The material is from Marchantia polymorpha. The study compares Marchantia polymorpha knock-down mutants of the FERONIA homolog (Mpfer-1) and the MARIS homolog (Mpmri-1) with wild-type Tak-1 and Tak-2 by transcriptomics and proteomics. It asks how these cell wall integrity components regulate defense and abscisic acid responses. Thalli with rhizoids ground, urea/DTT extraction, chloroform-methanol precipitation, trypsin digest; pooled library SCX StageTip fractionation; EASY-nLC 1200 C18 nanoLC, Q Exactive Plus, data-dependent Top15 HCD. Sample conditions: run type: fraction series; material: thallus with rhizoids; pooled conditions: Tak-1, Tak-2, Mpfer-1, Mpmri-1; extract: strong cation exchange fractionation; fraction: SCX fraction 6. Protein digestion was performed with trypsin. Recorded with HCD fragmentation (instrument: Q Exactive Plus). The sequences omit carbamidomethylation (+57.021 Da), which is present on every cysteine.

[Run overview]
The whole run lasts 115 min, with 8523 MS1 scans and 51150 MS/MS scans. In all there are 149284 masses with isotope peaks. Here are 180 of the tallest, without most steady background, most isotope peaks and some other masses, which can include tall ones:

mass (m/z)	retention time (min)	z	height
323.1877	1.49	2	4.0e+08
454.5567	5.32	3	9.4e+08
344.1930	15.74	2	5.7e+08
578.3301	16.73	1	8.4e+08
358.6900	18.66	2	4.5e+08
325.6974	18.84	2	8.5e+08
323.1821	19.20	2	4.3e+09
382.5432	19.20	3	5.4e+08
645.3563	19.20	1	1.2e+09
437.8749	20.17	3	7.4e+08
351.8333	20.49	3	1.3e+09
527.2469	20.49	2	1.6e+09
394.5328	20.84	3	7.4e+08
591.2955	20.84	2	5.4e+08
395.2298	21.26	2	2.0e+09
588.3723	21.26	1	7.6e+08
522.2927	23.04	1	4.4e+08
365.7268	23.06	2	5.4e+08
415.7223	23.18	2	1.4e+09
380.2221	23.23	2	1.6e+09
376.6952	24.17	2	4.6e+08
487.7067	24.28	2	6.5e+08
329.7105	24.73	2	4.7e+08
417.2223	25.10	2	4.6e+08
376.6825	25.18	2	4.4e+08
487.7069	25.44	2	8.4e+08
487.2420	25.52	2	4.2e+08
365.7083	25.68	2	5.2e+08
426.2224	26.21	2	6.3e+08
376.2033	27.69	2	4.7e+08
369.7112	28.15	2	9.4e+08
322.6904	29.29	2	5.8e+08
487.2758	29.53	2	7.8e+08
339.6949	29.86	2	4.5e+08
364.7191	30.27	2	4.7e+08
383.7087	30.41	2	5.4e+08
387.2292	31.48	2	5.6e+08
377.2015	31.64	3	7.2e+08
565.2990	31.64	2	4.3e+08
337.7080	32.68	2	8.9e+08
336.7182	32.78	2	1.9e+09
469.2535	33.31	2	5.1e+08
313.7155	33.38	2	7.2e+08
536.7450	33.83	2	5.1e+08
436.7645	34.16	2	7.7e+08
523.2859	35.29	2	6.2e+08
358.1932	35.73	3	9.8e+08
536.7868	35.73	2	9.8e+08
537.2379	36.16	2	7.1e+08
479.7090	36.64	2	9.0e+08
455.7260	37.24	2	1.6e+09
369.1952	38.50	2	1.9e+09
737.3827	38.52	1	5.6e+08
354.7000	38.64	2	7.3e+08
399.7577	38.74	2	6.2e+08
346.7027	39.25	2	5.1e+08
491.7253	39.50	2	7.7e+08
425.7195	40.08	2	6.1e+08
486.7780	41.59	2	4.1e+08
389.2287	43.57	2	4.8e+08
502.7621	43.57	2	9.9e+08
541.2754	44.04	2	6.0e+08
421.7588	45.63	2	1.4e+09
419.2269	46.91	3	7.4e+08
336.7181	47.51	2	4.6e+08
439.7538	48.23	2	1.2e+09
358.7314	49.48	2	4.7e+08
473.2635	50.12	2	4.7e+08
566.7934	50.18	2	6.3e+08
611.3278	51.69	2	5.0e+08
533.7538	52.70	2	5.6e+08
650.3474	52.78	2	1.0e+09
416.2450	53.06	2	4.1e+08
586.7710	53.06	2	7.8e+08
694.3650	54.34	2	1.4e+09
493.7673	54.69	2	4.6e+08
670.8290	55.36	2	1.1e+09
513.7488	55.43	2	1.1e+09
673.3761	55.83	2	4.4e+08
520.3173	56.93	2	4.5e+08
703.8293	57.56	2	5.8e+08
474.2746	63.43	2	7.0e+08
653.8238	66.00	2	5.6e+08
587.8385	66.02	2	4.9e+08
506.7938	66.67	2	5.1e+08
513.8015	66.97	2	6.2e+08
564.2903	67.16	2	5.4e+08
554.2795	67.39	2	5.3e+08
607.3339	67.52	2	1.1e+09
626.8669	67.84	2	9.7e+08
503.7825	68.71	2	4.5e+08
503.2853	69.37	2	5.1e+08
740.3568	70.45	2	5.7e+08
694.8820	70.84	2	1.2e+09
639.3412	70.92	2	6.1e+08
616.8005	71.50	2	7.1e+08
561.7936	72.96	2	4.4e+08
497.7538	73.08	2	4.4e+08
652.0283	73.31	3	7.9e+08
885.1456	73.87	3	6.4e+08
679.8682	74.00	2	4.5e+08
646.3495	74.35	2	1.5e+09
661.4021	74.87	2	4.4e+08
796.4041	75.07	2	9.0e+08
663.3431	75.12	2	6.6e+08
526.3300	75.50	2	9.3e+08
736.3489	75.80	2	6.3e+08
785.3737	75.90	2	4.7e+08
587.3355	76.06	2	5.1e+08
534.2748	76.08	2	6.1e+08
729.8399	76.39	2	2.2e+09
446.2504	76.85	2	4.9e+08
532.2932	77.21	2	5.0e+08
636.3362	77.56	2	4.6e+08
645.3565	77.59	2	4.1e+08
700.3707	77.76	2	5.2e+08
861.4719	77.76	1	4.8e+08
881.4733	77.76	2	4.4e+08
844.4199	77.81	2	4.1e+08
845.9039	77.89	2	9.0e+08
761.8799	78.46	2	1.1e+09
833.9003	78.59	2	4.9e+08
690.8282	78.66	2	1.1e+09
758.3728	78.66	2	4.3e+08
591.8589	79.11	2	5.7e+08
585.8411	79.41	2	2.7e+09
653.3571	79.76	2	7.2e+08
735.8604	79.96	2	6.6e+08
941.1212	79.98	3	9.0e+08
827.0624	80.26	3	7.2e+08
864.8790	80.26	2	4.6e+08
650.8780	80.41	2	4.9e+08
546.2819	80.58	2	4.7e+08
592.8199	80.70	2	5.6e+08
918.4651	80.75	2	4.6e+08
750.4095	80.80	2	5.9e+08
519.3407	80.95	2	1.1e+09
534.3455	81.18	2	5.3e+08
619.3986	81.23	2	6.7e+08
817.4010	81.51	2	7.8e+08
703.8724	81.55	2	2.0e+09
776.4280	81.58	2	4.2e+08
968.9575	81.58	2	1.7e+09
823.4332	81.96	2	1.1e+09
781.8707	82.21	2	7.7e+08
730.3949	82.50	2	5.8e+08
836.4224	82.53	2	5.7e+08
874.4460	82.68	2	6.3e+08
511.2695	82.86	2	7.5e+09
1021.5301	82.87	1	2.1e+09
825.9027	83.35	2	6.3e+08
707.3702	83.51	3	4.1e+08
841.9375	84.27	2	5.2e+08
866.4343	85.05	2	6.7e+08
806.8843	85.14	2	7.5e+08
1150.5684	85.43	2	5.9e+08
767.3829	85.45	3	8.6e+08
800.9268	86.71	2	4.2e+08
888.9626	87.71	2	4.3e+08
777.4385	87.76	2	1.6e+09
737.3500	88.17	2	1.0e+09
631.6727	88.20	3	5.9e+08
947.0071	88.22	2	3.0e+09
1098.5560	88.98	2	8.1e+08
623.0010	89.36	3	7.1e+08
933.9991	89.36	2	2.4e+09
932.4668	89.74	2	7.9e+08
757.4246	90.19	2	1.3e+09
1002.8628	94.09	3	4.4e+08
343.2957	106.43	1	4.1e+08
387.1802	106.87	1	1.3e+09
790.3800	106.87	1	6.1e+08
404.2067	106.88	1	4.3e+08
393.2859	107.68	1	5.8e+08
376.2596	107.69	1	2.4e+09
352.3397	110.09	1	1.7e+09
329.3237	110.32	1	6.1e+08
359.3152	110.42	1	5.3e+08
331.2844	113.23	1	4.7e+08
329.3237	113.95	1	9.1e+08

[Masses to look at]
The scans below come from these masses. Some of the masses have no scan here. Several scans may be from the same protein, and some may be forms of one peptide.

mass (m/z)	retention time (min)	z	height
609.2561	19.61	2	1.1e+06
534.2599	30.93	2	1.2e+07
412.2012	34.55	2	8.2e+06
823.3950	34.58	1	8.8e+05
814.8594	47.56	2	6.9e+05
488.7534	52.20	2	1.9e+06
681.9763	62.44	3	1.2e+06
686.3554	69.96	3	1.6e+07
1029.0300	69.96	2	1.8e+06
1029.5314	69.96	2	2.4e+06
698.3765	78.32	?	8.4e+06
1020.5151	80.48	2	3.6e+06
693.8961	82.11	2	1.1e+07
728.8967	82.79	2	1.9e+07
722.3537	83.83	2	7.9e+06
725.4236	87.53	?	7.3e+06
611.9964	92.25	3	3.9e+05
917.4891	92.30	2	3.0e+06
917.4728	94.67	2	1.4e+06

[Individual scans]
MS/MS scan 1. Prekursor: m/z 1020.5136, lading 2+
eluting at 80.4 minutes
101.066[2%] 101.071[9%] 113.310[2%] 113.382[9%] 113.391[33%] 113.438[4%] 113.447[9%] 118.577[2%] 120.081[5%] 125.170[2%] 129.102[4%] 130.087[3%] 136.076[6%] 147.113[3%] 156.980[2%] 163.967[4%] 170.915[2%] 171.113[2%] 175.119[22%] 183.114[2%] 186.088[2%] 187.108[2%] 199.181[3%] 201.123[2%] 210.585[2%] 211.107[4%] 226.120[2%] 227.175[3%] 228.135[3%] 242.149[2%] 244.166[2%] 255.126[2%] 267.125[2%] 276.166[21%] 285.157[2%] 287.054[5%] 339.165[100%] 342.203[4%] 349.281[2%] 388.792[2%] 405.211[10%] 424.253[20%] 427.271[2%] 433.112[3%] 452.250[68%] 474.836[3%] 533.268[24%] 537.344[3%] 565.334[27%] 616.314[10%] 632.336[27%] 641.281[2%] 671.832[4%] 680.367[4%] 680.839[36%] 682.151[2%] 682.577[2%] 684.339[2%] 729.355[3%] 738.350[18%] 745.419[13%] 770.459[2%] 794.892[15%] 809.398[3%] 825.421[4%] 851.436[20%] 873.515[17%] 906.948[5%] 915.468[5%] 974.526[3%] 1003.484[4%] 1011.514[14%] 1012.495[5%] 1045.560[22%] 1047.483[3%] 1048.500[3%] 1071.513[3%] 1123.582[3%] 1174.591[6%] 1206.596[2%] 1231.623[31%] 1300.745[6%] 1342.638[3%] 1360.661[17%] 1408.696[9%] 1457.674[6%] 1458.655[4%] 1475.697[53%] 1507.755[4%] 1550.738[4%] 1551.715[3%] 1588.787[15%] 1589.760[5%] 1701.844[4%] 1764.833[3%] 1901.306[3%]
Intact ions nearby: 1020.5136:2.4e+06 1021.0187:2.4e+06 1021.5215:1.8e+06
Fragment ions:
b3+	339.17
b4+	452.25
y13+	1475.70
y12++	680.84
y11+	1231.62
y5+	632.34
b5+	565.33
y4+	533.27
y1+	175.12
y9+	1045.56
y2+	276.17
y15++	851.44
a4+	424.25
y13++	738.35
y7+	873.52
y12+	1360.66
y14+	1588.79
y14++	794.89
p-H2O++	1011.51
y6+	745.42
y11++	616.31
y3+	405.21
b13+	1408.70
imm(Q)	101.07
y10+	1174.59
y13-H2O+	1457.67
y16-NH3++	906.95
y16++	915.47
y12-H2O++	671.83
b14+	1507.76
y13-NH3+	1458.66
b6+	680.37
b2+	211.11
y15+	1701.84
internal LID	342.20
b7+	809.40
y13-H2O++	729.36
internal LI	227.18
internal LI-CO	199.18
internal VQ	228.14
internal QL	242.15
a2+	183.11
Candidate: (-17.03)-QVQLIDEGEGDKIVQETR
Match confidence: 99%
Not ruled out: -
Source protein: Glutamyl-tRNA(Gln) amidotransferase subunit B, chloroplastic/mitochondrial (GATB, A0A176WMY5)

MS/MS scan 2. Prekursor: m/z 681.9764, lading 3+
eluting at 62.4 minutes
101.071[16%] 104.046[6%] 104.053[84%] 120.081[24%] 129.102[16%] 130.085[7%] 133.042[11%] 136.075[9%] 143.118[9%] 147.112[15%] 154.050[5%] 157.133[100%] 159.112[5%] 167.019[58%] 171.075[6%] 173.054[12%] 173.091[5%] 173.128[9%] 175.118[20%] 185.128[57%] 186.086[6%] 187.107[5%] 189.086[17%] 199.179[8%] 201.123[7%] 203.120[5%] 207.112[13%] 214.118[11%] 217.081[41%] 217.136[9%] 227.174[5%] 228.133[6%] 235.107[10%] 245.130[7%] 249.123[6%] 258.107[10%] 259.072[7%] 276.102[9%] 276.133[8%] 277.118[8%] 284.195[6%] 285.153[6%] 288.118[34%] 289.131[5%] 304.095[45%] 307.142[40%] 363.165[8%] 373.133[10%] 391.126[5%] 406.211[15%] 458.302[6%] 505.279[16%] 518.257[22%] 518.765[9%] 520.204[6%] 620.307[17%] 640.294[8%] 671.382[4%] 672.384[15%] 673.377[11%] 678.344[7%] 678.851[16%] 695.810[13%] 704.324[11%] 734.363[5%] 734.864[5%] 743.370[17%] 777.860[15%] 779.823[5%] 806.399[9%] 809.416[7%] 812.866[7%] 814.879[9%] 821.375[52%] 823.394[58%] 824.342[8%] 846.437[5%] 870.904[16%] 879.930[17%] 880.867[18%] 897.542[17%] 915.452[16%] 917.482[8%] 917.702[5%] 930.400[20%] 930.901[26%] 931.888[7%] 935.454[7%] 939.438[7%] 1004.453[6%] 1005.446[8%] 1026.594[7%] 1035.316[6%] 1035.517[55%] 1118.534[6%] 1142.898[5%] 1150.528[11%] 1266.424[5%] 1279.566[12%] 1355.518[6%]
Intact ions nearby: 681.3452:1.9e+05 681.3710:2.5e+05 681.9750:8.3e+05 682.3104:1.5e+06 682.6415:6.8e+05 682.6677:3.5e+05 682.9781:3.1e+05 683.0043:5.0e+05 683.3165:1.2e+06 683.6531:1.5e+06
Fragment ions:
imm(M)	104.05
y8+	1035.52
y13++	821.38
b3+	304.10
imm(F)	120.08
y8++	518.26
y1-H2O+	129.10
imm(Q)	101.07
y14++	870.90
y1+	147.11
y12++	777.86
y11-NH3++	695.81
y10+	1279.57
b2+	173.05
y11++	704.32
y9+	1150.53
internal QED	373.13
imm(Y)	136.08
a3+	276.10
y10++	640.29
internal SFQ	363.17
y13-NH3++	812.87
y1-NH3+	130.09
y6+	809.42
internal FQED	520.20
Candidate: DGMVSFQEDPEQYNTRK
Match confidence: 99%
Not ruled out: -
Source protein: COP9 signalosome complex subunit 3 (Mp_1g03910, A0AAF6AL95)

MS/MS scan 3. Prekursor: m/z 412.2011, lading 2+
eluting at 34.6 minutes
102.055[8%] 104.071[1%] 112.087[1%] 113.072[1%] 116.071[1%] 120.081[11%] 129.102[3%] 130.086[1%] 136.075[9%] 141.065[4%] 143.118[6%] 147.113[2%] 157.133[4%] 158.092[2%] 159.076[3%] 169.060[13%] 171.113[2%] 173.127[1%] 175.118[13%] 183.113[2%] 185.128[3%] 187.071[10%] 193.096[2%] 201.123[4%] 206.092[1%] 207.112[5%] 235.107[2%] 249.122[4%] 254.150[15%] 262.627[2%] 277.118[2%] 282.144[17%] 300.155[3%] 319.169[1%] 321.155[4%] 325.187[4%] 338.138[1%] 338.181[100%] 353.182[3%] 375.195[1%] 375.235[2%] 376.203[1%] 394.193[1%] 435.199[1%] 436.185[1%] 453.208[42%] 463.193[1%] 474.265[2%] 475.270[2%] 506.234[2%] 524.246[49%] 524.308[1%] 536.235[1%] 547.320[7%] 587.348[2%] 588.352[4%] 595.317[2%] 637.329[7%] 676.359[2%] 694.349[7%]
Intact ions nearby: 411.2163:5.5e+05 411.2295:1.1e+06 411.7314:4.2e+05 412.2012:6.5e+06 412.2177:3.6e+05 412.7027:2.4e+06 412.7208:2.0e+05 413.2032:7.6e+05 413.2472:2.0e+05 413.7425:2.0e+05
Fragment ions:
y2+	338.18
y4+	524.25
y3+	453.21
b3-H2O+	282.14
y1+	175.12
b2-H2O+	169.06
b2+	187.07
imm(Y)	136.08
a1+	102.06
y5+	637.33
y6+	694.35
internal GL-CO	143.12
y2-NH3+	321.16
internal LA-CO	157.13
a2+	159.08
internal LA	185.13
b4-H2O+	353.18
b3+	300.16
y4-H2O+	506.23
y1-NH3+	158.09
internal GL	171.11
y4++	262.63
y3-NH3+	436.19
imm(R-NH3)	112.09
y5++	319.17
y3-H2O+	435.20
Candidate: EGLADYR
Match confidence: 99%
Not ruled out: -
Source protein: Glutamyl-tRNA(Gln) amidotransferase subunit B, chloroplastic/mitochondrial (GATB, A0A176WMY5)

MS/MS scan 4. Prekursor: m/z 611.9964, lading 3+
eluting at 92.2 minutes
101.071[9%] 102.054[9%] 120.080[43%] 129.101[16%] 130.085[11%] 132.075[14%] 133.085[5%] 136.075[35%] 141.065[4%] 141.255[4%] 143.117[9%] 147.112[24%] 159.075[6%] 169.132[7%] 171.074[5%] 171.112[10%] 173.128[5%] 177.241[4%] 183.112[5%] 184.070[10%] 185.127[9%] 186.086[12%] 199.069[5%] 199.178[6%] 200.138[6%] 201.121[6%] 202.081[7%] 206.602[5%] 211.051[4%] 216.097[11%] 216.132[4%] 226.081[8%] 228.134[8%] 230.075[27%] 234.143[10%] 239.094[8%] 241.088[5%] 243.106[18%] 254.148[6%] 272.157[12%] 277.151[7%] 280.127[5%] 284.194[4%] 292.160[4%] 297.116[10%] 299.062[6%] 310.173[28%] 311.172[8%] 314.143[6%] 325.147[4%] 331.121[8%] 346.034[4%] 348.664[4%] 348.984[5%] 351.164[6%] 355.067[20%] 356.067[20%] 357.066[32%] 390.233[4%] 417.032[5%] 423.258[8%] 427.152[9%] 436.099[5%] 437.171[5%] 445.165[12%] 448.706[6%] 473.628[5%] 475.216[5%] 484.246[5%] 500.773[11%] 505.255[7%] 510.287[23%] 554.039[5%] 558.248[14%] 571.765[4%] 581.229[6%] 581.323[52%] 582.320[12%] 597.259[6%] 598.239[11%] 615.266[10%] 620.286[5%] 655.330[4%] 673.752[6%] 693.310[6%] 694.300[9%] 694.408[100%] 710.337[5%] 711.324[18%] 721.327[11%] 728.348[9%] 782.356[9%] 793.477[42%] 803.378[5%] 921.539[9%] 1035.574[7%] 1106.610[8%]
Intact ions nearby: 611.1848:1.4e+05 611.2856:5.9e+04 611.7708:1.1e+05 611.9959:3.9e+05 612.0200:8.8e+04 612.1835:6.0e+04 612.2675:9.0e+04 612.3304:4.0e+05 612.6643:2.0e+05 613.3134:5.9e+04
Fragment ions:
y6+	694.41
y5+	581.32
y7+	793.48
imm(Y)	136.08
y2+	310.17
b2+	230.08
y1+	147.11
y4+	510.29
b7-NH3+	711.32
internal NQ	243.11
y1-H2O+	129.10
b5+	558.25
internal AN	186.09
b4+	445.17
internal IAS	272.16
b6-NH3+	598.24
y1-NH3+	130.09
internal TN	216.10
b6+	615.27
internal LG	171.11
b8-NH3+	782.36
imm(Q)	101.07
internal LA	185.13
internal LG-CO	143.12
y8+	921.54
b7+	728.35
b4-H2O+	427.15
y10+	1106.61
y3+	423.26
internal NL	228.13
b3+	331.12
y9+	1035.57
a2+	202.08
internal LY	277.15
internal SL	201.12
internal NL-CO	200.14
internal IAS-H2O	254.15
b6-H2O+	597.26
internal ANQ	314.14
internal AS	159.08
internal SL-CO	173.13
b7-H2O+	710.34
internal SL-H2O	183.11
internal LGL	284.19
internal AS-H2O	141.07
Candidate: NDTNLGLANQVIASLYK
Match confidence: 99%
Not ruled out: -
Source protein: COP9 signalosome complex subunit 3 (Mp_1g03910, A0AAF6AL95)

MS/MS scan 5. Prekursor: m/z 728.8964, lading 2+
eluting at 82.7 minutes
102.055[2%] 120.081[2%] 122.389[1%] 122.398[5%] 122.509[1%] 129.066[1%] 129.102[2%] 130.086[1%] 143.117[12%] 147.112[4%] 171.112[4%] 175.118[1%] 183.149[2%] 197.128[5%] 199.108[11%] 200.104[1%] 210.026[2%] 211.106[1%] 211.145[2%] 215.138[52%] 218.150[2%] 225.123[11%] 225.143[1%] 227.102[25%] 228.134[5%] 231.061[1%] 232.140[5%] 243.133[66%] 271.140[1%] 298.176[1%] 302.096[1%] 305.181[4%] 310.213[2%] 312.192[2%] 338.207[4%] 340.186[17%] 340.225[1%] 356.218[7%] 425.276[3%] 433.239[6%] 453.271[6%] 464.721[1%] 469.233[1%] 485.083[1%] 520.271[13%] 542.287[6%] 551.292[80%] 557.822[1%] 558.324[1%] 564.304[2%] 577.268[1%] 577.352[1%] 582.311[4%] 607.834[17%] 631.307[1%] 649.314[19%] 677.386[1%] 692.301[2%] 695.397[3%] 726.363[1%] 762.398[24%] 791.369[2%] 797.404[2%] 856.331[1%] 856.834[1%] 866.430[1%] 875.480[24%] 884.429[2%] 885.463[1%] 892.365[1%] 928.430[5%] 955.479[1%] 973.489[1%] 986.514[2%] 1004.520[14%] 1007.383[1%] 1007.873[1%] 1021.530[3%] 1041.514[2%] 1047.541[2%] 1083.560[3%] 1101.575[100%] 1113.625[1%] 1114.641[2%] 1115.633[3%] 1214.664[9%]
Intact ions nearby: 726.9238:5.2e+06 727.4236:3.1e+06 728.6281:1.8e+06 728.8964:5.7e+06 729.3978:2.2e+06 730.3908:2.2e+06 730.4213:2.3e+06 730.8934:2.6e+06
Fragment ions:
y11+	1101.58
y11++	551.29
b2+	243.13
a2+	215.14
internal PE	227.10
y9+	875.48
y8+	762.40
y7+	649.31
y12++	607.83
internal LPE	340.19
y10+	1004.52
y6+	520.27
internal PE-CO	199.11
b2-H2O+	225.12
y12+	1214.66
b3+	356.22
y11-H2O++	542.29
y5+	433.24
b4+	453.27
b5+	582.31
b3-H2O+	338.21
y3+	305.18
y1+	147.11
y11-H2O+	1083.56
a4+	425.28
b6+	695.40
internal LP	211.15
y2+	218.15
y1-H2O+	129.10
b5-H2O+	564.30
a1+	102.06
y10-H2O+	986.51
internal LP-CO	183.15
y7-H2O+	631.31
b6-H2O+	677.39
internal GA	129.07
y1-NH3+	130.09
Candidate: EILPELLESGASAK
Match confidence: 99%
Not ruled out: -
Source protein: Glutamyl-tRNA(Gln) amidotransferase subunit B, chloroplastic/mitochondrial (GATB, A0A176WMY5)

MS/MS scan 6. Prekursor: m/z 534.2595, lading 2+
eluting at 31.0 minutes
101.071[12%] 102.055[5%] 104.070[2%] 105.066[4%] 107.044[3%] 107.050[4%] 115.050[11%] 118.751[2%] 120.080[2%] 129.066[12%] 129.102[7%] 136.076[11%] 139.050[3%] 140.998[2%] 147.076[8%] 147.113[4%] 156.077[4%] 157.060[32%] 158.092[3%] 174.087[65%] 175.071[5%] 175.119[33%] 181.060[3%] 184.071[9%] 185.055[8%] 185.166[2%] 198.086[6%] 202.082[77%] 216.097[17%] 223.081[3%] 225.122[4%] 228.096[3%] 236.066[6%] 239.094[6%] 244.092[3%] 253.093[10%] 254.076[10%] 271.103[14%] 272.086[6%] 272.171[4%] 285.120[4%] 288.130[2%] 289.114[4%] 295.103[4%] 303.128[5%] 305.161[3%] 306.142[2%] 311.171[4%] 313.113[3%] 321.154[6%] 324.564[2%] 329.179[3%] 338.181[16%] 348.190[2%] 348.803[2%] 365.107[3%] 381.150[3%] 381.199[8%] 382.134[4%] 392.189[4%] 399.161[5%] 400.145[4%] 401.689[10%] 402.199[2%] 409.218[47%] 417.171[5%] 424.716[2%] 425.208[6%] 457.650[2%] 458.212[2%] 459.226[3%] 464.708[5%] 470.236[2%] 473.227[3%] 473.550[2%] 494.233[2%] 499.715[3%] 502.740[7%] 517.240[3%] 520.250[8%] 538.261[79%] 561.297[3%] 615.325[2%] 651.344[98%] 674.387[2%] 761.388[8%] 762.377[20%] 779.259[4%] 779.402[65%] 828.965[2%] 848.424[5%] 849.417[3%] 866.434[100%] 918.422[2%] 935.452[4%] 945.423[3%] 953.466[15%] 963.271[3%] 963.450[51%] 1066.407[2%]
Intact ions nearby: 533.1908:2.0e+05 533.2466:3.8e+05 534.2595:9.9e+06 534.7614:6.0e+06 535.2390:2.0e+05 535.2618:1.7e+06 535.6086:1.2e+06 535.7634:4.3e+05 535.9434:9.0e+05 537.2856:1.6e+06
Fragment ions:
y7+	866.43
y5+	651.34
y4+	538.26
b2+	202.08
y6+	779.40
a2+	174.09
y3+	409.22
y1+	175.12
internal SS-H2O	157.06
y6-NH3+	762.38
internal SQ	216.10
y2+	338.18
y8+	953.47
b3-H2O+	271.10
imm(Q)	101.07
imm(Y)	136.08
b2-H2O+	184.07
y6-H2O++	381.20
b2-NH3+	185.06
y6-H2O+	761.39
internal SS-CO	147.08
y4-H2O+	520.25
y2-NH3+	321.15
y7-NH3++	425.21
internal SQ-H2O	198.09
b3-NH3+	272.09
b4-H2O+	399.16
y7-H2O+	848.42
internal SS	175.07
imm(E)	102.06
internal SSQ	303.13
b4+	417.17
b4-NH3+	400.15
b3+	289.11
y8-H2O+	935.45
y3-NH3+	392.19
internal SQL-H2O	311.17
internal SSQ-H2O	285.12
internal SQL	329.18
y1-NH3+	158.09
y7-H2O++	424.72
Candidate: NSSQLEAYR
Match confidence: 99%
Not ruled out: -
Source protein: Glutamyl-tRNA(Gln) amidotransferase subunit B, chloroplastic/mitochondrial (GATB, A0A176WMY5)

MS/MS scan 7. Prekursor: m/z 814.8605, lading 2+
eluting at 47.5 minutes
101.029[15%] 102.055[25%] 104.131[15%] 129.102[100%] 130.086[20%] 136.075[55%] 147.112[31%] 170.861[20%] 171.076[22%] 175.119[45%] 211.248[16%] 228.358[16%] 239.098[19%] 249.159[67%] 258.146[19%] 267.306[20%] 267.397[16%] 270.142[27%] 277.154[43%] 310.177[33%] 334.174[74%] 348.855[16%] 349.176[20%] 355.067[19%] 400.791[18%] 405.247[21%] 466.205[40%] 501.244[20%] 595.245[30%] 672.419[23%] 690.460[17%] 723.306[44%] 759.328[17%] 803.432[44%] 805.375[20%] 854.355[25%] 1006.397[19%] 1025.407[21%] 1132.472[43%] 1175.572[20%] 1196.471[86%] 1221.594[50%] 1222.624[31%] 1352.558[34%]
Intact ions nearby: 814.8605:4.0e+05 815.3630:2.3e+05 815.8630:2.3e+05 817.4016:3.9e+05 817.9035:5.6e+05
Fragment ions:
y11+	1196.47
b3+	334.17
a2+	249.16
imm(Y)	136.08
y1+	175.12
y6+	723.31
b2+	277.15
y11-CH4SO+	1132.47
y4+	466.21
y13+	1352.56
y5+	595.25
y7+	854.36
imm(E)	102.06
y9+	1025.41
Candidate: YLGVGNGNMQEGSM(+15.99)R
Match confidence: 99%
Not ruled out: -
Source protein: Glutamyl-tRNA(Gln) amidotransferase subunit B, chloroplastic/mitochondrial (GATB, A0A176WMY5)

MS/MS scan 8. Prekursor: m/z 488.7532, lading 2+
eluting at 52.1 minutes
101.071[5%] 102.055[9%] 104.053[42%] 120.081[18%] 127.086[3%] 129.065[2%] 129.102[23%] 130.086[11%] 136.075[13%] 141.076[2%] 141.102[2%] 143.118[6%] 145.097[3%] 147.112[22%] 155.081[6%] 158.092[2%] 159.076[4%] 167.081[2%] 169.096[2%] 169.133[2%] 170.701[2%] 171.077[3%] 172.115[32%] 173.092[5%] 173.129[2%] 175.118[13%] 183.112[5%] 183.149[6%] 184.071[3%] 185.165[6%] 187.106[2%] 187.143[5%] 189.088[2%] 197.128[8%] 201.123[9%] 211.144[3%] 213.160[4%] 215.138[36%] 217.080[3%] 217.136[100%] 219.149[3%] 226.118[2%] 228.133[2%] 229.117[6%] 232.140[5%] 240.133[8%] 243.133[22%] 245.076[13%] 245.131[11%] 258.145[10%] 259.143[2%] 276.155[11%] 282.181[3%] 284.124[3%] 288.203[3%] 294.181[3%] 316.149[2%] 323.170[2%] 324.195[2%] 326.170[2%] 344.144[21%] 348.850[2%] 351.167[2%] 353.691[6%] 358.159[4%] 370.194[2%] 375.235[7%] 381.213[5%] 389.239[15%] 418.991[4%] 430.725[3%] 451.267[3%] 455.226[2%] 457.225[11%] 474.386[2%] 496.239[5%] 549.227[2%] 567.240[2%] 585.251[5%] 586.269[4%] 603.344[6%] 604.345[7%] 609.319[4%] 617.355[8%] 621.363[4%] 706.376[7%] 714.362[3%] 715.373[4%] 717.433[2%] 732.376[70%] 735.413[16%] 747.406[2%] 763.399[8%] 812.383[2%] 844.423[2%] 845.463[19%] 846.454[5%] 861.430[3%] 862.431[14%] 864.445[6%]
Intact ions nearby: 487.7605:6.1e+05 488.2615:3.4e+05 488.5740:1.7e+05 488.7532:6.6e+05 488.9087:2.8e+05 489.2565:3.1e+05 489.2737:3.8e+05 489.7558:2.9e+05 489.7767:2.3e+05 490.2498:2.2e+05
Fragment ions:
a2+	217.14
y6+	732.38
imm(M)	104.05
y1-H2O+	129.10
y1+	147.11
internal DEV	344.14
y7+	845.46
y3+	389.24
y2+	276.16
y1-NH3+	130.09
b2+	245.13
internal IDEV	457.23
y2-H2O+	258.15
imm(E)	102.06
y5+	617.36
internal IDE	358.16
y6-H2O+	714.36
b7-H2O+	812.38
Candidate: MIDEVLEK
Match confidence: 99%
Not ruled out: -
Source protein: Glutamyl-tRNA(Gln) amidotransferase subunit B, chloroplastic/mitochondrial (GATB, A0A176WMY5)

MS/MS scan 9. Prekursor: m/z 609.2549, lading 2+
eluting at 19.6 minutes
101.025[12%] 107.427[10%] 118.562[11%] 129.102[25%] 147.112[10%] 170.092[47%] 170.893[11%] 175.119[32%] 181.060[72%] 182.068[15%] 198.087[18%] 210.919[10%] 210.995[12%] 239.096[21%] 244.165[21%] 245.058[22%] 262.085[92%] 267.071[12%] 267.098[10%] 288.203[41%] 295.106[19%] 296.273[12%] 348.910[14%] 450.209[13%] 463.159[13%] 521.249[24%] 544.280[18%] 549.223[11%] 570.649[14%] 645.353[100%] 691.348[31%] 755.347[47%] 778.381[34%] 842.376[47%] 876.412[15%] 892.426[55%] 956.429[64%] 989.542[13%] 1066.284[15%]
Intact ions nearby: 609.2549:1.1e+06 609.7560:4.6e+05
Fragment ions:
b2+	262.09
y8+	956.43
y8-CH4SO+	892.43
y7+	842.38
y6+	755.35
y7-CH4SO+	778.38
y1+	175.12
y6-CH4SO+	691.35
y4+	521.25
b2-NH3+	245.06
b2-CH4SO+	198.09
y5-CH4SO+	544.28
y3+	450.21
b4+	463.16
Candidate: NM(+15.99)NSFSAM(+15.99)QR
Match confidence: 99%
Not ruled out: -
Source protein: Glutamyl-tRNA(Gln) amidotransferase subunit B, chloroplastic/mitochondrial (GATB, A0A176WMY5)

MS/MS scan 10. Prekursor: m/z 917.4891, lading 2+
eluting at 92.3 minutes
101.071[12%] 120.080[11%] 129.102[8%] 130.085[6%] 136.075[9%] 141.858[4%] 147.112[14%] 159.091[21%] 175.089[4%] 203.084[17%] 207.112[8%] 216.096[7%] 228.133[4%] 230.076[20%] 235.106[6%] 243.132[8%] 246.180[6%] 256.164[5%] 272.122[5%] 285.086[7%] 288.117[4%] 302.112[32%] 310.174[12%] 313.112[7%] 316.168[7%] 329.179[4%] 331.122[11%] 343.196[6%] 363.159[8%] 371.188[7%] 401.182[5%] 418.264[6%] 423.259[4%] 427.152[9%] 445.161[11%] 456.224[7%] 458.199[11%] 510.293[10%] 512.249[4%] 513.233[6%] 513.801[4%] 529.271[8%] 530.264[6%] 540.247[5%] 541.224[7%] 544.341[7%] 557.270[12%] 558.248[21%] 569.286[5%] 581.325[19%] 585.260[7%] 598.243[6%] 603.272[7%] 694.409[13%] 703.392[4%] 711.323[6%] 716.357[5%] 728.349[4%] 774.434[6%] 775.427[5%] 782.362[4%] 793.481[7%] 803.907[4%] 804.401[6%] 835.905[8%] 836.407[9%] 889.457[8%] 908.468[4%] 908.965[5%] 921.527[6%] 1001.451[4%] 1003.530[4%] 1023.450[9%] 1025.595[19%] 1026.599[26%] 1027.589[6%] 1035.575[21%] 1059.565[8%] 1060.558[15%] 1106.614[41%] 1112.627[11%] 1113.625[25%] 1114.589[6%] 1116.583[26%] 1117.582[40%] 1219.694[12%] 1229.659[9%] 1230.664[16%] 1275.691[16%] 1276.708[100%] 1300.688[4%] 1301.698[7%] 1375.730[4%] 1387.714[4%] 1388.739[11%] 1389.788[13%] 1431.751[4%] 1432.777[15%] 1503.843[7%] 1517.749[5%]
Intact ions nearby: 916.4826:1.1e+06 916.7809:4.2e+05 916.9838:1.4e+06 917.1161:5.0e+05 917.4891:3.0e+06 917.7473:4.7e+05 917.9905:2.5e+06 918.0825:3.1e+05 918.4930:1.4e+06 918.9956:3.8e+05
Same neutral mass as scan 4, in a different charge state and at about the same time. Recurring here: that scan's y3+, y4+, y5+, y6+, y7+, y8+, y9+ and y10+.
Fragment ions:
y12+	1276.71
y10+	1106.61
y9+	1035.58
b5+	558.25
b2+	230.08
y5+	581.33
y1+	147.11
y13+	1389.79
y6+	694.41
y11+	1219.69
y2+	310.17
imm(Q)	101.07
b4+	445.16
b3+	331.12
y4+	510.29
b4-H2O+	427.15
imm(Y)	136.08
y1-H2O+	129.10
y7+	793.48
b5-NH3+	541.22
y14+	1503.84
b3-H2O+	313.11
y1-NH3+	130.09
b7-NH3+	711.32
y8+	921.53
b6-NH3+	598.24
p-NH3++	908.97
internal TNL	329.18
b8-NH3+	782.36
b7+	728.35
y3+	423.26
p-H2O++	908.47
Candidate: NDTNLGLANQVIASLYK
Match confidence: 99%
Not ruled out: -
Source protein: COP9 signalosome complex subunit 3 (Mp_1g03910, A0AAF6AL95)

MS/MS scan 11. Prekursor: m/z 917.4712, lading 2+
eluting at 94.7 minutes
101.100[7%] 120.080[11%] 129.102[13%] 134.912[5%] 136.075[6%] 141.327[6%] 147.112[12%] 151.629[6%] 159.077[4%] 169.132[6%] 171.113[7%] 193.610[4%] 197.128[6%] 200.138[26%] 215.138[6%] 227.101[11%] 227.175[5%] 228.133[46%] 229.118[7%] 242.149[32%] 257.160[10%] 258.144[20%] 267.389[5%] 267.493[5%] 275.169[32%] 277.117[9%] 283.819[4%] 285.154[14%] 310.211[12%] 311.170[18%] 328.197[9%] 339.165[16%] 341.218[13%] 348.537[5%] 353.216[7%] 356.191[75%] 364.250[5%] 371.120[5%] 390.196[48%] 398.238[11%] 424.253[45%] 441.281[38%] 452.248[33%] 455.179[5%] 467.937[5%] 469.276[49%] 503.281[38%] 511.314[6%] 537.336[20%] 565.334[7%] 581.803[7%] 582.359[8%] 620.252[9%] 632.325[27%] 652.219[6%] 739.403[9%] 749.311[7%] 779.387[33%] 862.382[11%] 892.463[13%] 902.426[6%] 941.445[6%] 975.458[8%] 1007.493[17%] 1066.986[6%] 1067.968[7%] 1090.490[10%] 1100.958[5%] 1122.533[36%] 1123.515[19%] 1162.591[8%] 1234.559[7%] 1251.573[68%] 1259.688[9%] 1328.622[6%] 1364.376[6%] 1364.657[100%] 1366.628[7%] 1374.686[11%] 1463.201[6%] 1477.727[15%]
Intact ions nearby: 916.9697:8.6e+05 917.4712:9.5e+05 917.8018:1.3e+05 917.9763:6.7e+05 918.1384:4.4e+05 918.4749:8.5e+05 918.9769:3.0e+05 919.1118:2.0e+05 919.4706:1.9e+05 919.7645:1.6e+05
Fragment ions:
y11+	1364.66
b4+	356.19
y10+	1251.57
b5+	469.28
y3+	390.20
internal LN	228.13
a5+	441.28
y4+	503.28
y9+	1122.53
y6+	779.39
b5-NH3+	452.25
y2+	275.17
b3+	242.15
y5+	632.33
internal LN-CO	200.14
y2-NH3+	258.14
y8+	1007.49
b4-NH3+	339.17
y12+	1477.73
internal GLN	285.15
y7+	892.46
internal LNI	341.22
y1-H2O+	129.10
y1+	147.11
imm(F)	120.08
internal GLNI	398.24
y2-H2O+	257.16
internal FE	277.12
a4+	328.20
b6+	582.36
internal DI	229.12
y10-NH3+	1234.56
b6-NH3+	565.33
internal GL	171.11
b9+	941.45
internal IL	227.18
Candidate: AGLNILEDDIFEIDQK isolated at M+1
Match confidence: 99%
Not ruled out: -
Source protein: COP9 signalosome complex subunit 3 (Mp_1g03910, A0AAF6AL95)

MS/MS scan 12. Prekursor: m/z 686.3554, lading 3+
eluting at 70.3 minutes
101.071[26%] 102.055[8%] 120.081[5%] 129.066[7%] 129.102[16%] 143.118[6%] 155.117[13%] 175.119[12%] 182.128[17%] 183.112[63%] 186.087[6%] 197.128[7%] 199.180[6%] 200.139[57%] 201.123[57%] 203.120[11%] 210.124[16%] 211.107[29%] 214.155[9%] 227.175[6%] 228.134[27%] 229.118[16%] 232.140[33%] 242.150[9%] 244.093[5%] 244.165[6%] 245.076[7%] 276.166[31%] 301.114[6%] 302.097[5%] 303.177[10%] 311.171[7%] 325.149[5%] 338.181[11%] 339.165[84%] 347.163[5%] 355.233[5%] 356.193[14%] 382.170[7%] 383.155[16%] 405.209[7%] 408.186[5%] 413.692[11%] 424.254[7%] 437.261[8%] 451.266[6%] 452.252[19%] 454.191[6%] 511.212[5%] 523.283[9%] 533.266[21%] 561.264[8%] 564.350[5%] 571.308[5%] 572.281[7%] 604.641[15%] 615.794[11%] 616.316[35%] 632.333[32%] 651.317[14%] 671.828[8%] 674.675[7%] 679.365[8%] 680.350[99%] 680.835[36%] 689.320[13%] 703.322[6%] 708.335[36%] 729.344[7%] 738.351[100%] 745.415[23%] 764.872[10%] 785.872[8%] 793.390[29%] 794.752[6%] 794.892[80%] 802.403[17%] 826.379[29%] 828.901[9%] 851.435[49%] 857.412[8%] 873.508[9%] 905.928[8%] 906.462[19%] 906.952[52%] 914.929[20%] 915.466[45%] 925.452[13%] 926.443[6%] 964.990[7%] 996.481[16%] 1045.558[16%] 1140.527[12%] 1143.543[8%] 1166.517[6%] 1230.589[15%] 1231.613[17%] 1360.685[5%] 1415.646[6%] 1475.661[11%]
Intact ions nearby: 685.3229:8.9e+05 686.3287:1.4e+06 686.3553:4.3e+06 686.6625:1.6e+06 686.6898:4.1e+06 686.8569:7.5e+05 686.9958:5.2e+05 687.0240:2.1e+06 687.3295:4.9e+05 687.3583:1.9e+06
Against scan 1, the neutral mass is about 17.03 Da heavier. The peaks in common include that scan's y11+, y11++, y12+, y12++, y13++, y14++, y15++ and y16++. Shifted by that mass: scan 1's b2+ to 228.13, b3+ to 356.19.
Fragment ions:
y13++	738.35
p-H2O+++	680.35
b3-NH3+	339.17
y14++	794.89
a2+	200.14
internal ID-CO	201.12
y16-NH3++	906.95
y15++	851.44
y16++	915.47
y12++	680.84
y11++	616.32
y5+	632.33
y2+	276.17
b2-NH3+	211.11
b2+	228.13
a1+	101.07
y6+	745.42
y4+	533.27
b4-NH3+	452.25
y16-H2O++	906.46
y11+	1231.61
b2-H2O+	210.12
internal ID	229.12
y9+	1045.56
b3+	356.19
y1+	175.12
b3-H2O+	338.18
y9++	523.28
internal QL	242.15
internal QL-CO	214.16
y7+	873.51
y12-H2O++	671.83
y7++	437.26
imm(E)	102.06
y13-H2O++	729.34
y17++	964.99
y3+	405.21
internal DE	245.08
internal LI	227.18
b11-H2O+	1166.52
b4-H2O+	451.27
internal LI-CO	199.18
y12+	1360.69
b5-H2O+	564.35
internal QLI	355.23
internal DEG	302.10
internal GEG	244.09
Candidate: QVQLIDEGEGDKIVQETR
Match confidence: 99%
Not ruled out: -
Source protein: Glutamyl-tRNA(Gln) amidotransferase subunit B, chloroplastic/mitochondrial (GATB, A0A176WMY5)

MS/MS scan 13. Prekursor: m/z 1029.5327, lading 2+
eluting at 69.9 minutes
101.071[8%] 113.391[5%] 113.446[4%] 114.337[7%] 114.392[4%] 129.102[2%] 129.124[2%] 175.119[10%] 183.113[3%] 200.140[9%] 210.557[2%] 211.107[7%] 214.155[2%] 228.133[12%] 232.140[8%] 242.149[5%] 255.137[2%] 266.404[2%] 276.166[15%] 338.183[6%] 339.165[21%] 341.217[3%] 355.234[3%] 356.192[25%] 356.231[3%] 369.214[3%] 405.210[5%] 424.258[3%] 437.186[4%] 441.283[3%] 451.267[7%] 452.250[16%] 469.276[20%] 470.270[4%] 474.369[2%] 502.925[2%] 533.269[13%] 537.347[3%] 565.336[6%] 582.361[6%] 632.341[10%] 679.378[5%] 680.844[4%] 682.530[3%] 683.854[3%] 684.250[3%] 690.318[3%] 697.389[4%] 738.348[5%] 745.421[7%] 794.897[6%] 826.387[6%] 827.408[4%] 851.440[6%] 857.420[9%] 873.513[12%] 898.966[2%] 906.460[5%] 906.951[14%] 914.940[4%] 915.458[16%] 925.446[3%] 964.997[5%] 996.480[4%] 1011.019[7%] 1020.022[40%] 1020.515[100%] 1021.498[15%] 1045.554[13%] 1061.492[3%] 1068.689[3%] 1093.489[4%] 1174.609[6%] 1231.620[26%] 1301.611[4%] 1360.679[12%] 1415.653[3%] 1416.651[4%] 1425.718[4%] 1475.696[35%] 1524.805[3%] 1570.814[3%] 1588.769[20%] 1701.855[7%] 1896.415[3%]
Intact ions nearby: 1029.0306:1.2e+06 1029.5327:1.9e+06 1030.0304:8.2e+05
Fragment ions:
p-NH3++	1020.52
p-H2O++	1020.02
y13+	1475.70
y11+	1231.62
b3+	356.19
b3-NH3+	339.17
b4+	469.28
y14+	1588.77
y16++	915.46
b4-NH3+	452.25
y2+	276.17
y16-NH3++	906.95
y4+	533.27
y9+	1045.55
b2+	228.13
y12+	1360.68
y7+	873.51
y5+	632.34
y1+	175.12
a2+	200.14
a1+	101.07
b2-NH3+	211.11
y6+	745.42
y15+	1701.86
b4-H2O+	451.27
y15++	851.44
b3-H2O+	338.18
y10+	1174.61
b5-NH3+	565.34
b5+	582.36
y14++	794.90
y17++	965.00
y3+	405.21
y13++	738.35
internal QL	242.15
b6-H2O+	679.38
y16-H2O++	906.46
y12++	680.84
b13+	1425.72
b6+	697.39
internal QLI	355.23
a4+	441.28
b14+	1524.81
internal VQL	341.22
internal QL-CO	214.16
Candidate: QVQLIDEGEGDKIVQETR isolated at M+1
Match confidence: 99%
Not ruled out: -
Source protein: Glutamyl-tRNA(Gln) amidotransferase subunit B, chloroplastic/mitochondrial (GATB, A0A176WMY5)

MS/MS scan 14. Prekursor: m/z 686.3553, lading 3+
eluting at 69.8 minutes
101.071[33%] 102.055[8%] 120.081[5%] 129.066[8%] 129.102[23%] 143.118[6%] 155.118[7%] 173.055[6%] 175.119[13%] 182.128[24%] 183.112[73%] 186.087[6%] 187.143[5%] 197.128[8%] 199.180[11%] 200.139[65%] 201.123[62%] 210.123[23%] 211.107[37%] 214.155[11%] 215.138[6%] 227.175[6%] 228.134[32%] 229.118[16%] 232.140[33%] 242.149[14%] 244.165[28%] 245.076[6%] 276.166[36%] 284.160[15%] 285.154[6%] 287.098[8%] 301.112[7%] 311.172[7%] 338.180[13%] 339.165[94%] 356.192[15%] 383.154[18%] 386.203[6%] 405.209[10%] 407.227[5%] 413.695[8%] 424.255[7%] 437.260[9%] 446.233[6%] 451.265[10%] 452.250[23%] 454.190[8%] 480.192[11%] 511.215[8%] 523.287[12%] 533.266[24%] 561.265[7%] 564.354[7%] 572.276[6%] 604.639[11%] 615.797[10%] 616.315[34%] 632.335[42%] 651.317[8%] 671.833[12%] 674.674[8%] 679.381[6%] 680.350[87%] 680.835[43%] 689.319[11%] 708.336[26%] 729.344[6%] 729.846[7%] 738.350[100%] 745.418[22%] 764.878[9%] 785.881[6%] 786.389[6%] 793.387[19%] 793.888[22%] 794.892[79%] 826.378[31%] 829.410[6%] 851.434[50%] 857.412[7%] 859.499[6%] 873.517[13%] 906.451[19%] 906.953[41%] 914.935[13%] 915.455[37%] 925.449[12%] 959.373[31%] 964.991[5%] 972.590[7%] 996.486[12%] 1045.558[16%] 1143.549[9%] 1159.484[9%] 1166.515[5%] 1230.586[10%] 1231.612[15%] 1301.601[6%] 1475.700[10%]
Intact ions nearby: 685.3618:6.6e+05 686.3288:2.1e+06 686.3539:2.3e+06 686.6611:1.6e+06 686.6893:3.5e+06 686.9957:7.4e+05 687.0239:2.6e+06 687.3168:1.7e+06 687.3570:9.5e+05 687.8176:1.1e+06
Same precursor as scan 12. Shared peaks include scan 12's y9++, y11++, y12++, y13++, y14++, y15++, y16++ and y17++.
Fragment ions:
y13++	738.35
b3-NH3+	339.17
p-H2O+++	680.35
y14++	794.89
a2+	200.14
internal ID-CO	201.12
y15++	851.43
y12++	680.84
y5+	632.34
y16-NH3++	906.95
b2-NH3+	211.11
y16++	915.46
y2+	276.17
y11++	616.32
a1+	101.07
b2+	228.13
y4+	533.27
b4-NH3+	452.25
b2-H2O+	210.12
y6+	745.42
y16-H2O++	906.45
y9+	1045.56
internal ID	229.12
b3+	356.19
internal QL	242.15
y1+	175.12
y7+	873.52
b3-H2O+	338.18
y9++	523.29
y12-H2O++	671.83
internal LI-CO	199.18
internal QL-CO	214.16
y3+	405.21
b4-H2O+	451.27
y13+	1475.70
y7++	437.26
imm(E)	102.06
b5-H2O+	564.35
y13-H2O++ isotope	729.85
y13-H2O++	729.34
internal DE	245.08
y14-H2O++ isotope	786.39
b6-H2O+	679.38
internal LI	227.18
internal GD	173.06
y14-H2O++	785.88
y17++	964.99
Candidate: QVQLIDEGEGDKIVQETR
Match confidence: 99%
Not ruled out: -
Source protein: Glutamyl-tRNA(Gln) amidotransferase subunit B, chloroplastic/mitochondrial (GATB, A0A176WMY5)

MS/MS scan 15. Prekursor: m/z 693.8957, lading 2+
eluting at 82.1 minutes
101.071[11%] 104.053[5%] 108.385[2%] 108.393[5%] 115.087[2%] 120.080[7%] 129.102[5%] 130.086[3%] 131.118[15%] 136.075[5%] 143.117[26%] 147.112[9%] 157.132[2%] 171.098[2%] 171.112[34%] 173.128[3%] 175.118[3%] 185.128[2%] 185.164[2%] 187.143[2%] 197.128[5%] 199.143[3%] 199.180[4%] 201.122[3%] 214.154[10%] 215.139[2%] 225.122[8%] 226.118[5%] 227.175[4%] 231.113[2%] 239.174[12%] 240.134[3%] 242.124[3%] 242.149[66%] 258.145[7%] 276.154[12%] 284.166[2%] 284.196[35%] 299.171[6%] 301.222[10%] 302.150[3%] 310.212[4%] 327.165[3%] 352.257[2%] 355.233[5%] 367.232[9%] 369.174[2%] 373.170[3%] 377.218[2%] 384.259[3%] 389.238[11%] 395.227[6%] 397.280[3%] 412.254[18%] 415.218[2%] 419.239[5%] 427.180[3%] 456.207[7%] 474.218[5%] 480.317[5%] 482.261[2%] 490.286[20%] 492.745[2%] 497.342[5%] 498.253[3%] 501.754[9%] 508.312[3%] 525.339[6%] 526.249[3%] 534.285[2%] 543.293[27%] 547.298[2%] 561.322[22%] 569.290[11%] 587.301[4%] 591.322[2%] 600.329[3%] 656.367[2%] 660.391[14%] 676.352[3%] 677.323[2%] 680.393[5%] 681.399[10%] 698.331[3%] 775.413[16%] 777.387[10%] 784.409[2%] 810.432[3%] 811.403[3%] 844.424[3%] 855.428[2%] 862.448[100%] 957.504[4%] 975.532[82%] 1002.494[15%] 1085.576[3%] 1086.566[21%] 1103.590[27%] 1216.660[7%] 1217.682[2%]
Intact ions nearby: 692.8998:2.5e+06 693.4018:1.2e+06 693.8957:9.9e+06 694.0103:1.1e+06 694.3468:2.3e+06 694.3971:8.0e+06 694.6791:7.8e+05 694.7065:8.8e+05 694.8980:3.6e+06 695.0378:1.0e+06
Fragment ions:
y8+	862.45
y9+	975.53
internal LQ	242.15
b3+	284.20
b2+	171.11
y10+	1103.59
y10-H2O++	543.29
a2+	143.12
y5+	561.32
y10-NH3+	1086.57
y4+	490.29
b4+	412.25
y7+	775.41
y6+	660.39
y2+	276.15
y3+	389.24
imm(Q)	101.07
internal LQ-CO	214.15
y1+	147.11
y2-H2O+	258.15
b4-NH3+	395.23
b5+	525.34
y1-H2O+	129.10
internal TI-H2O	197.13
a5+	497.34
internal LLQ	355.23
internal LL-CO	199.18
internal LL	227.18
y10-H2O+	1085.58
internal IS	201.12
y1-NH3+	130.09
internal SDVA	373.17
a4+	384.26
y11-NH3++	600.33
b5-NH3+	508.31
internal IS-CO	173.13
internal TI-CO	187.14
internal TI	215.14
internal ISDV	415.22
Candidate: GLLQISDVATIEK
Match confidence: 99%
Not ruled out: -
Source protein: Glutamyl-tRNA(Gln) amidotransferase subunit B, chloroplastic/mitochondrial (GATB, A0A176WMY5)

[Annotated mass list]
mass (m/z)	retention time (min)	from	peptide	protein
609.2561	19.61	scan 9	NM(+15.99)NSFSAM(+15.99)QR	GATB
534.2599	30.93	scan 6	NSSQLEAYR	GATB
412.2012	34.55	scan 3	EGLADYR	GATB
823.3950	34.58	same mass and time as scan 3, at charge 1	EGLADYR	GATB
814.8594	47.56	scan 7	YLGVGNGNMQEGSM(+15.99)R	GATB
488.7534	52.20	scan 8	MIDEVLEK	GATB
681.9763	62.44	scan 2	DGMVSFQEDPEQYNTRK	COP9 signalosome complex subunit 3 (A0AAF6AL95)
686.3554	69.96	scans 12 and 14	QVQLIDEGEGDKIVQETR	GATB
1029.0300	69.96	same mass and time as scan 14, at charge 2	QVQLIDEGEGDKIVQETR	GATB
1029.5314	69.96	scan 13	QVQLIDEGEGDKIVQETR isolated at M+1	GATB
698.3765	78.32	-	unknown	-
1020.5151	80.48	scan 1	(-17.03)-QVQLIDEGEGDKIVQETR	GATB
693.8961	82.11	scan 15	GLLQISDVATIEK	GATB
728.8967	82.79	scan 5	EILPELLESGASAK	GATB
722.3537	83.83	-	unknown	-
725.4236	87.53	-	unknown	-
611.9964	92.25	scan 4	NDTNLGLANQVIASLYK	COP9 signalosome complex subunit 3 (A0AAF6AL95)
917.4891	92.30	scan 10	NDTNLGLANQVIASLYK	COP9 signalosome complex subunit 3 (A0AAF6AL95)
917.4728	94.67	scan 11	AGLNILEDDIFEIDQK isolated at M+1	COP9 signalosome complex subunit 3 (A0AAF6AL95)

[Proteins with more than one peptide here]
- Scans 1, 3, 5, 6, 7, 8, 9, 12, 13, 14 and 15: 8 peptides of Glutamyl-tRNA(Gln) amidotransferase subunit B, chloroplastic/mitochondrial (GATB, A0A176WMY5). These scans cover residues 287-301, 324-333, 342-359, 375-381, 500-513 and 520-549 of its 586 residues.
- Scans 2, 4, 10 and 11: 3 peptides of COP9 signalosome complex subunit 3 (Mp_1g03910, A0AAF6AL95). These scans cover residues 159-174, 290-306 and 357-373 of its 432 residues.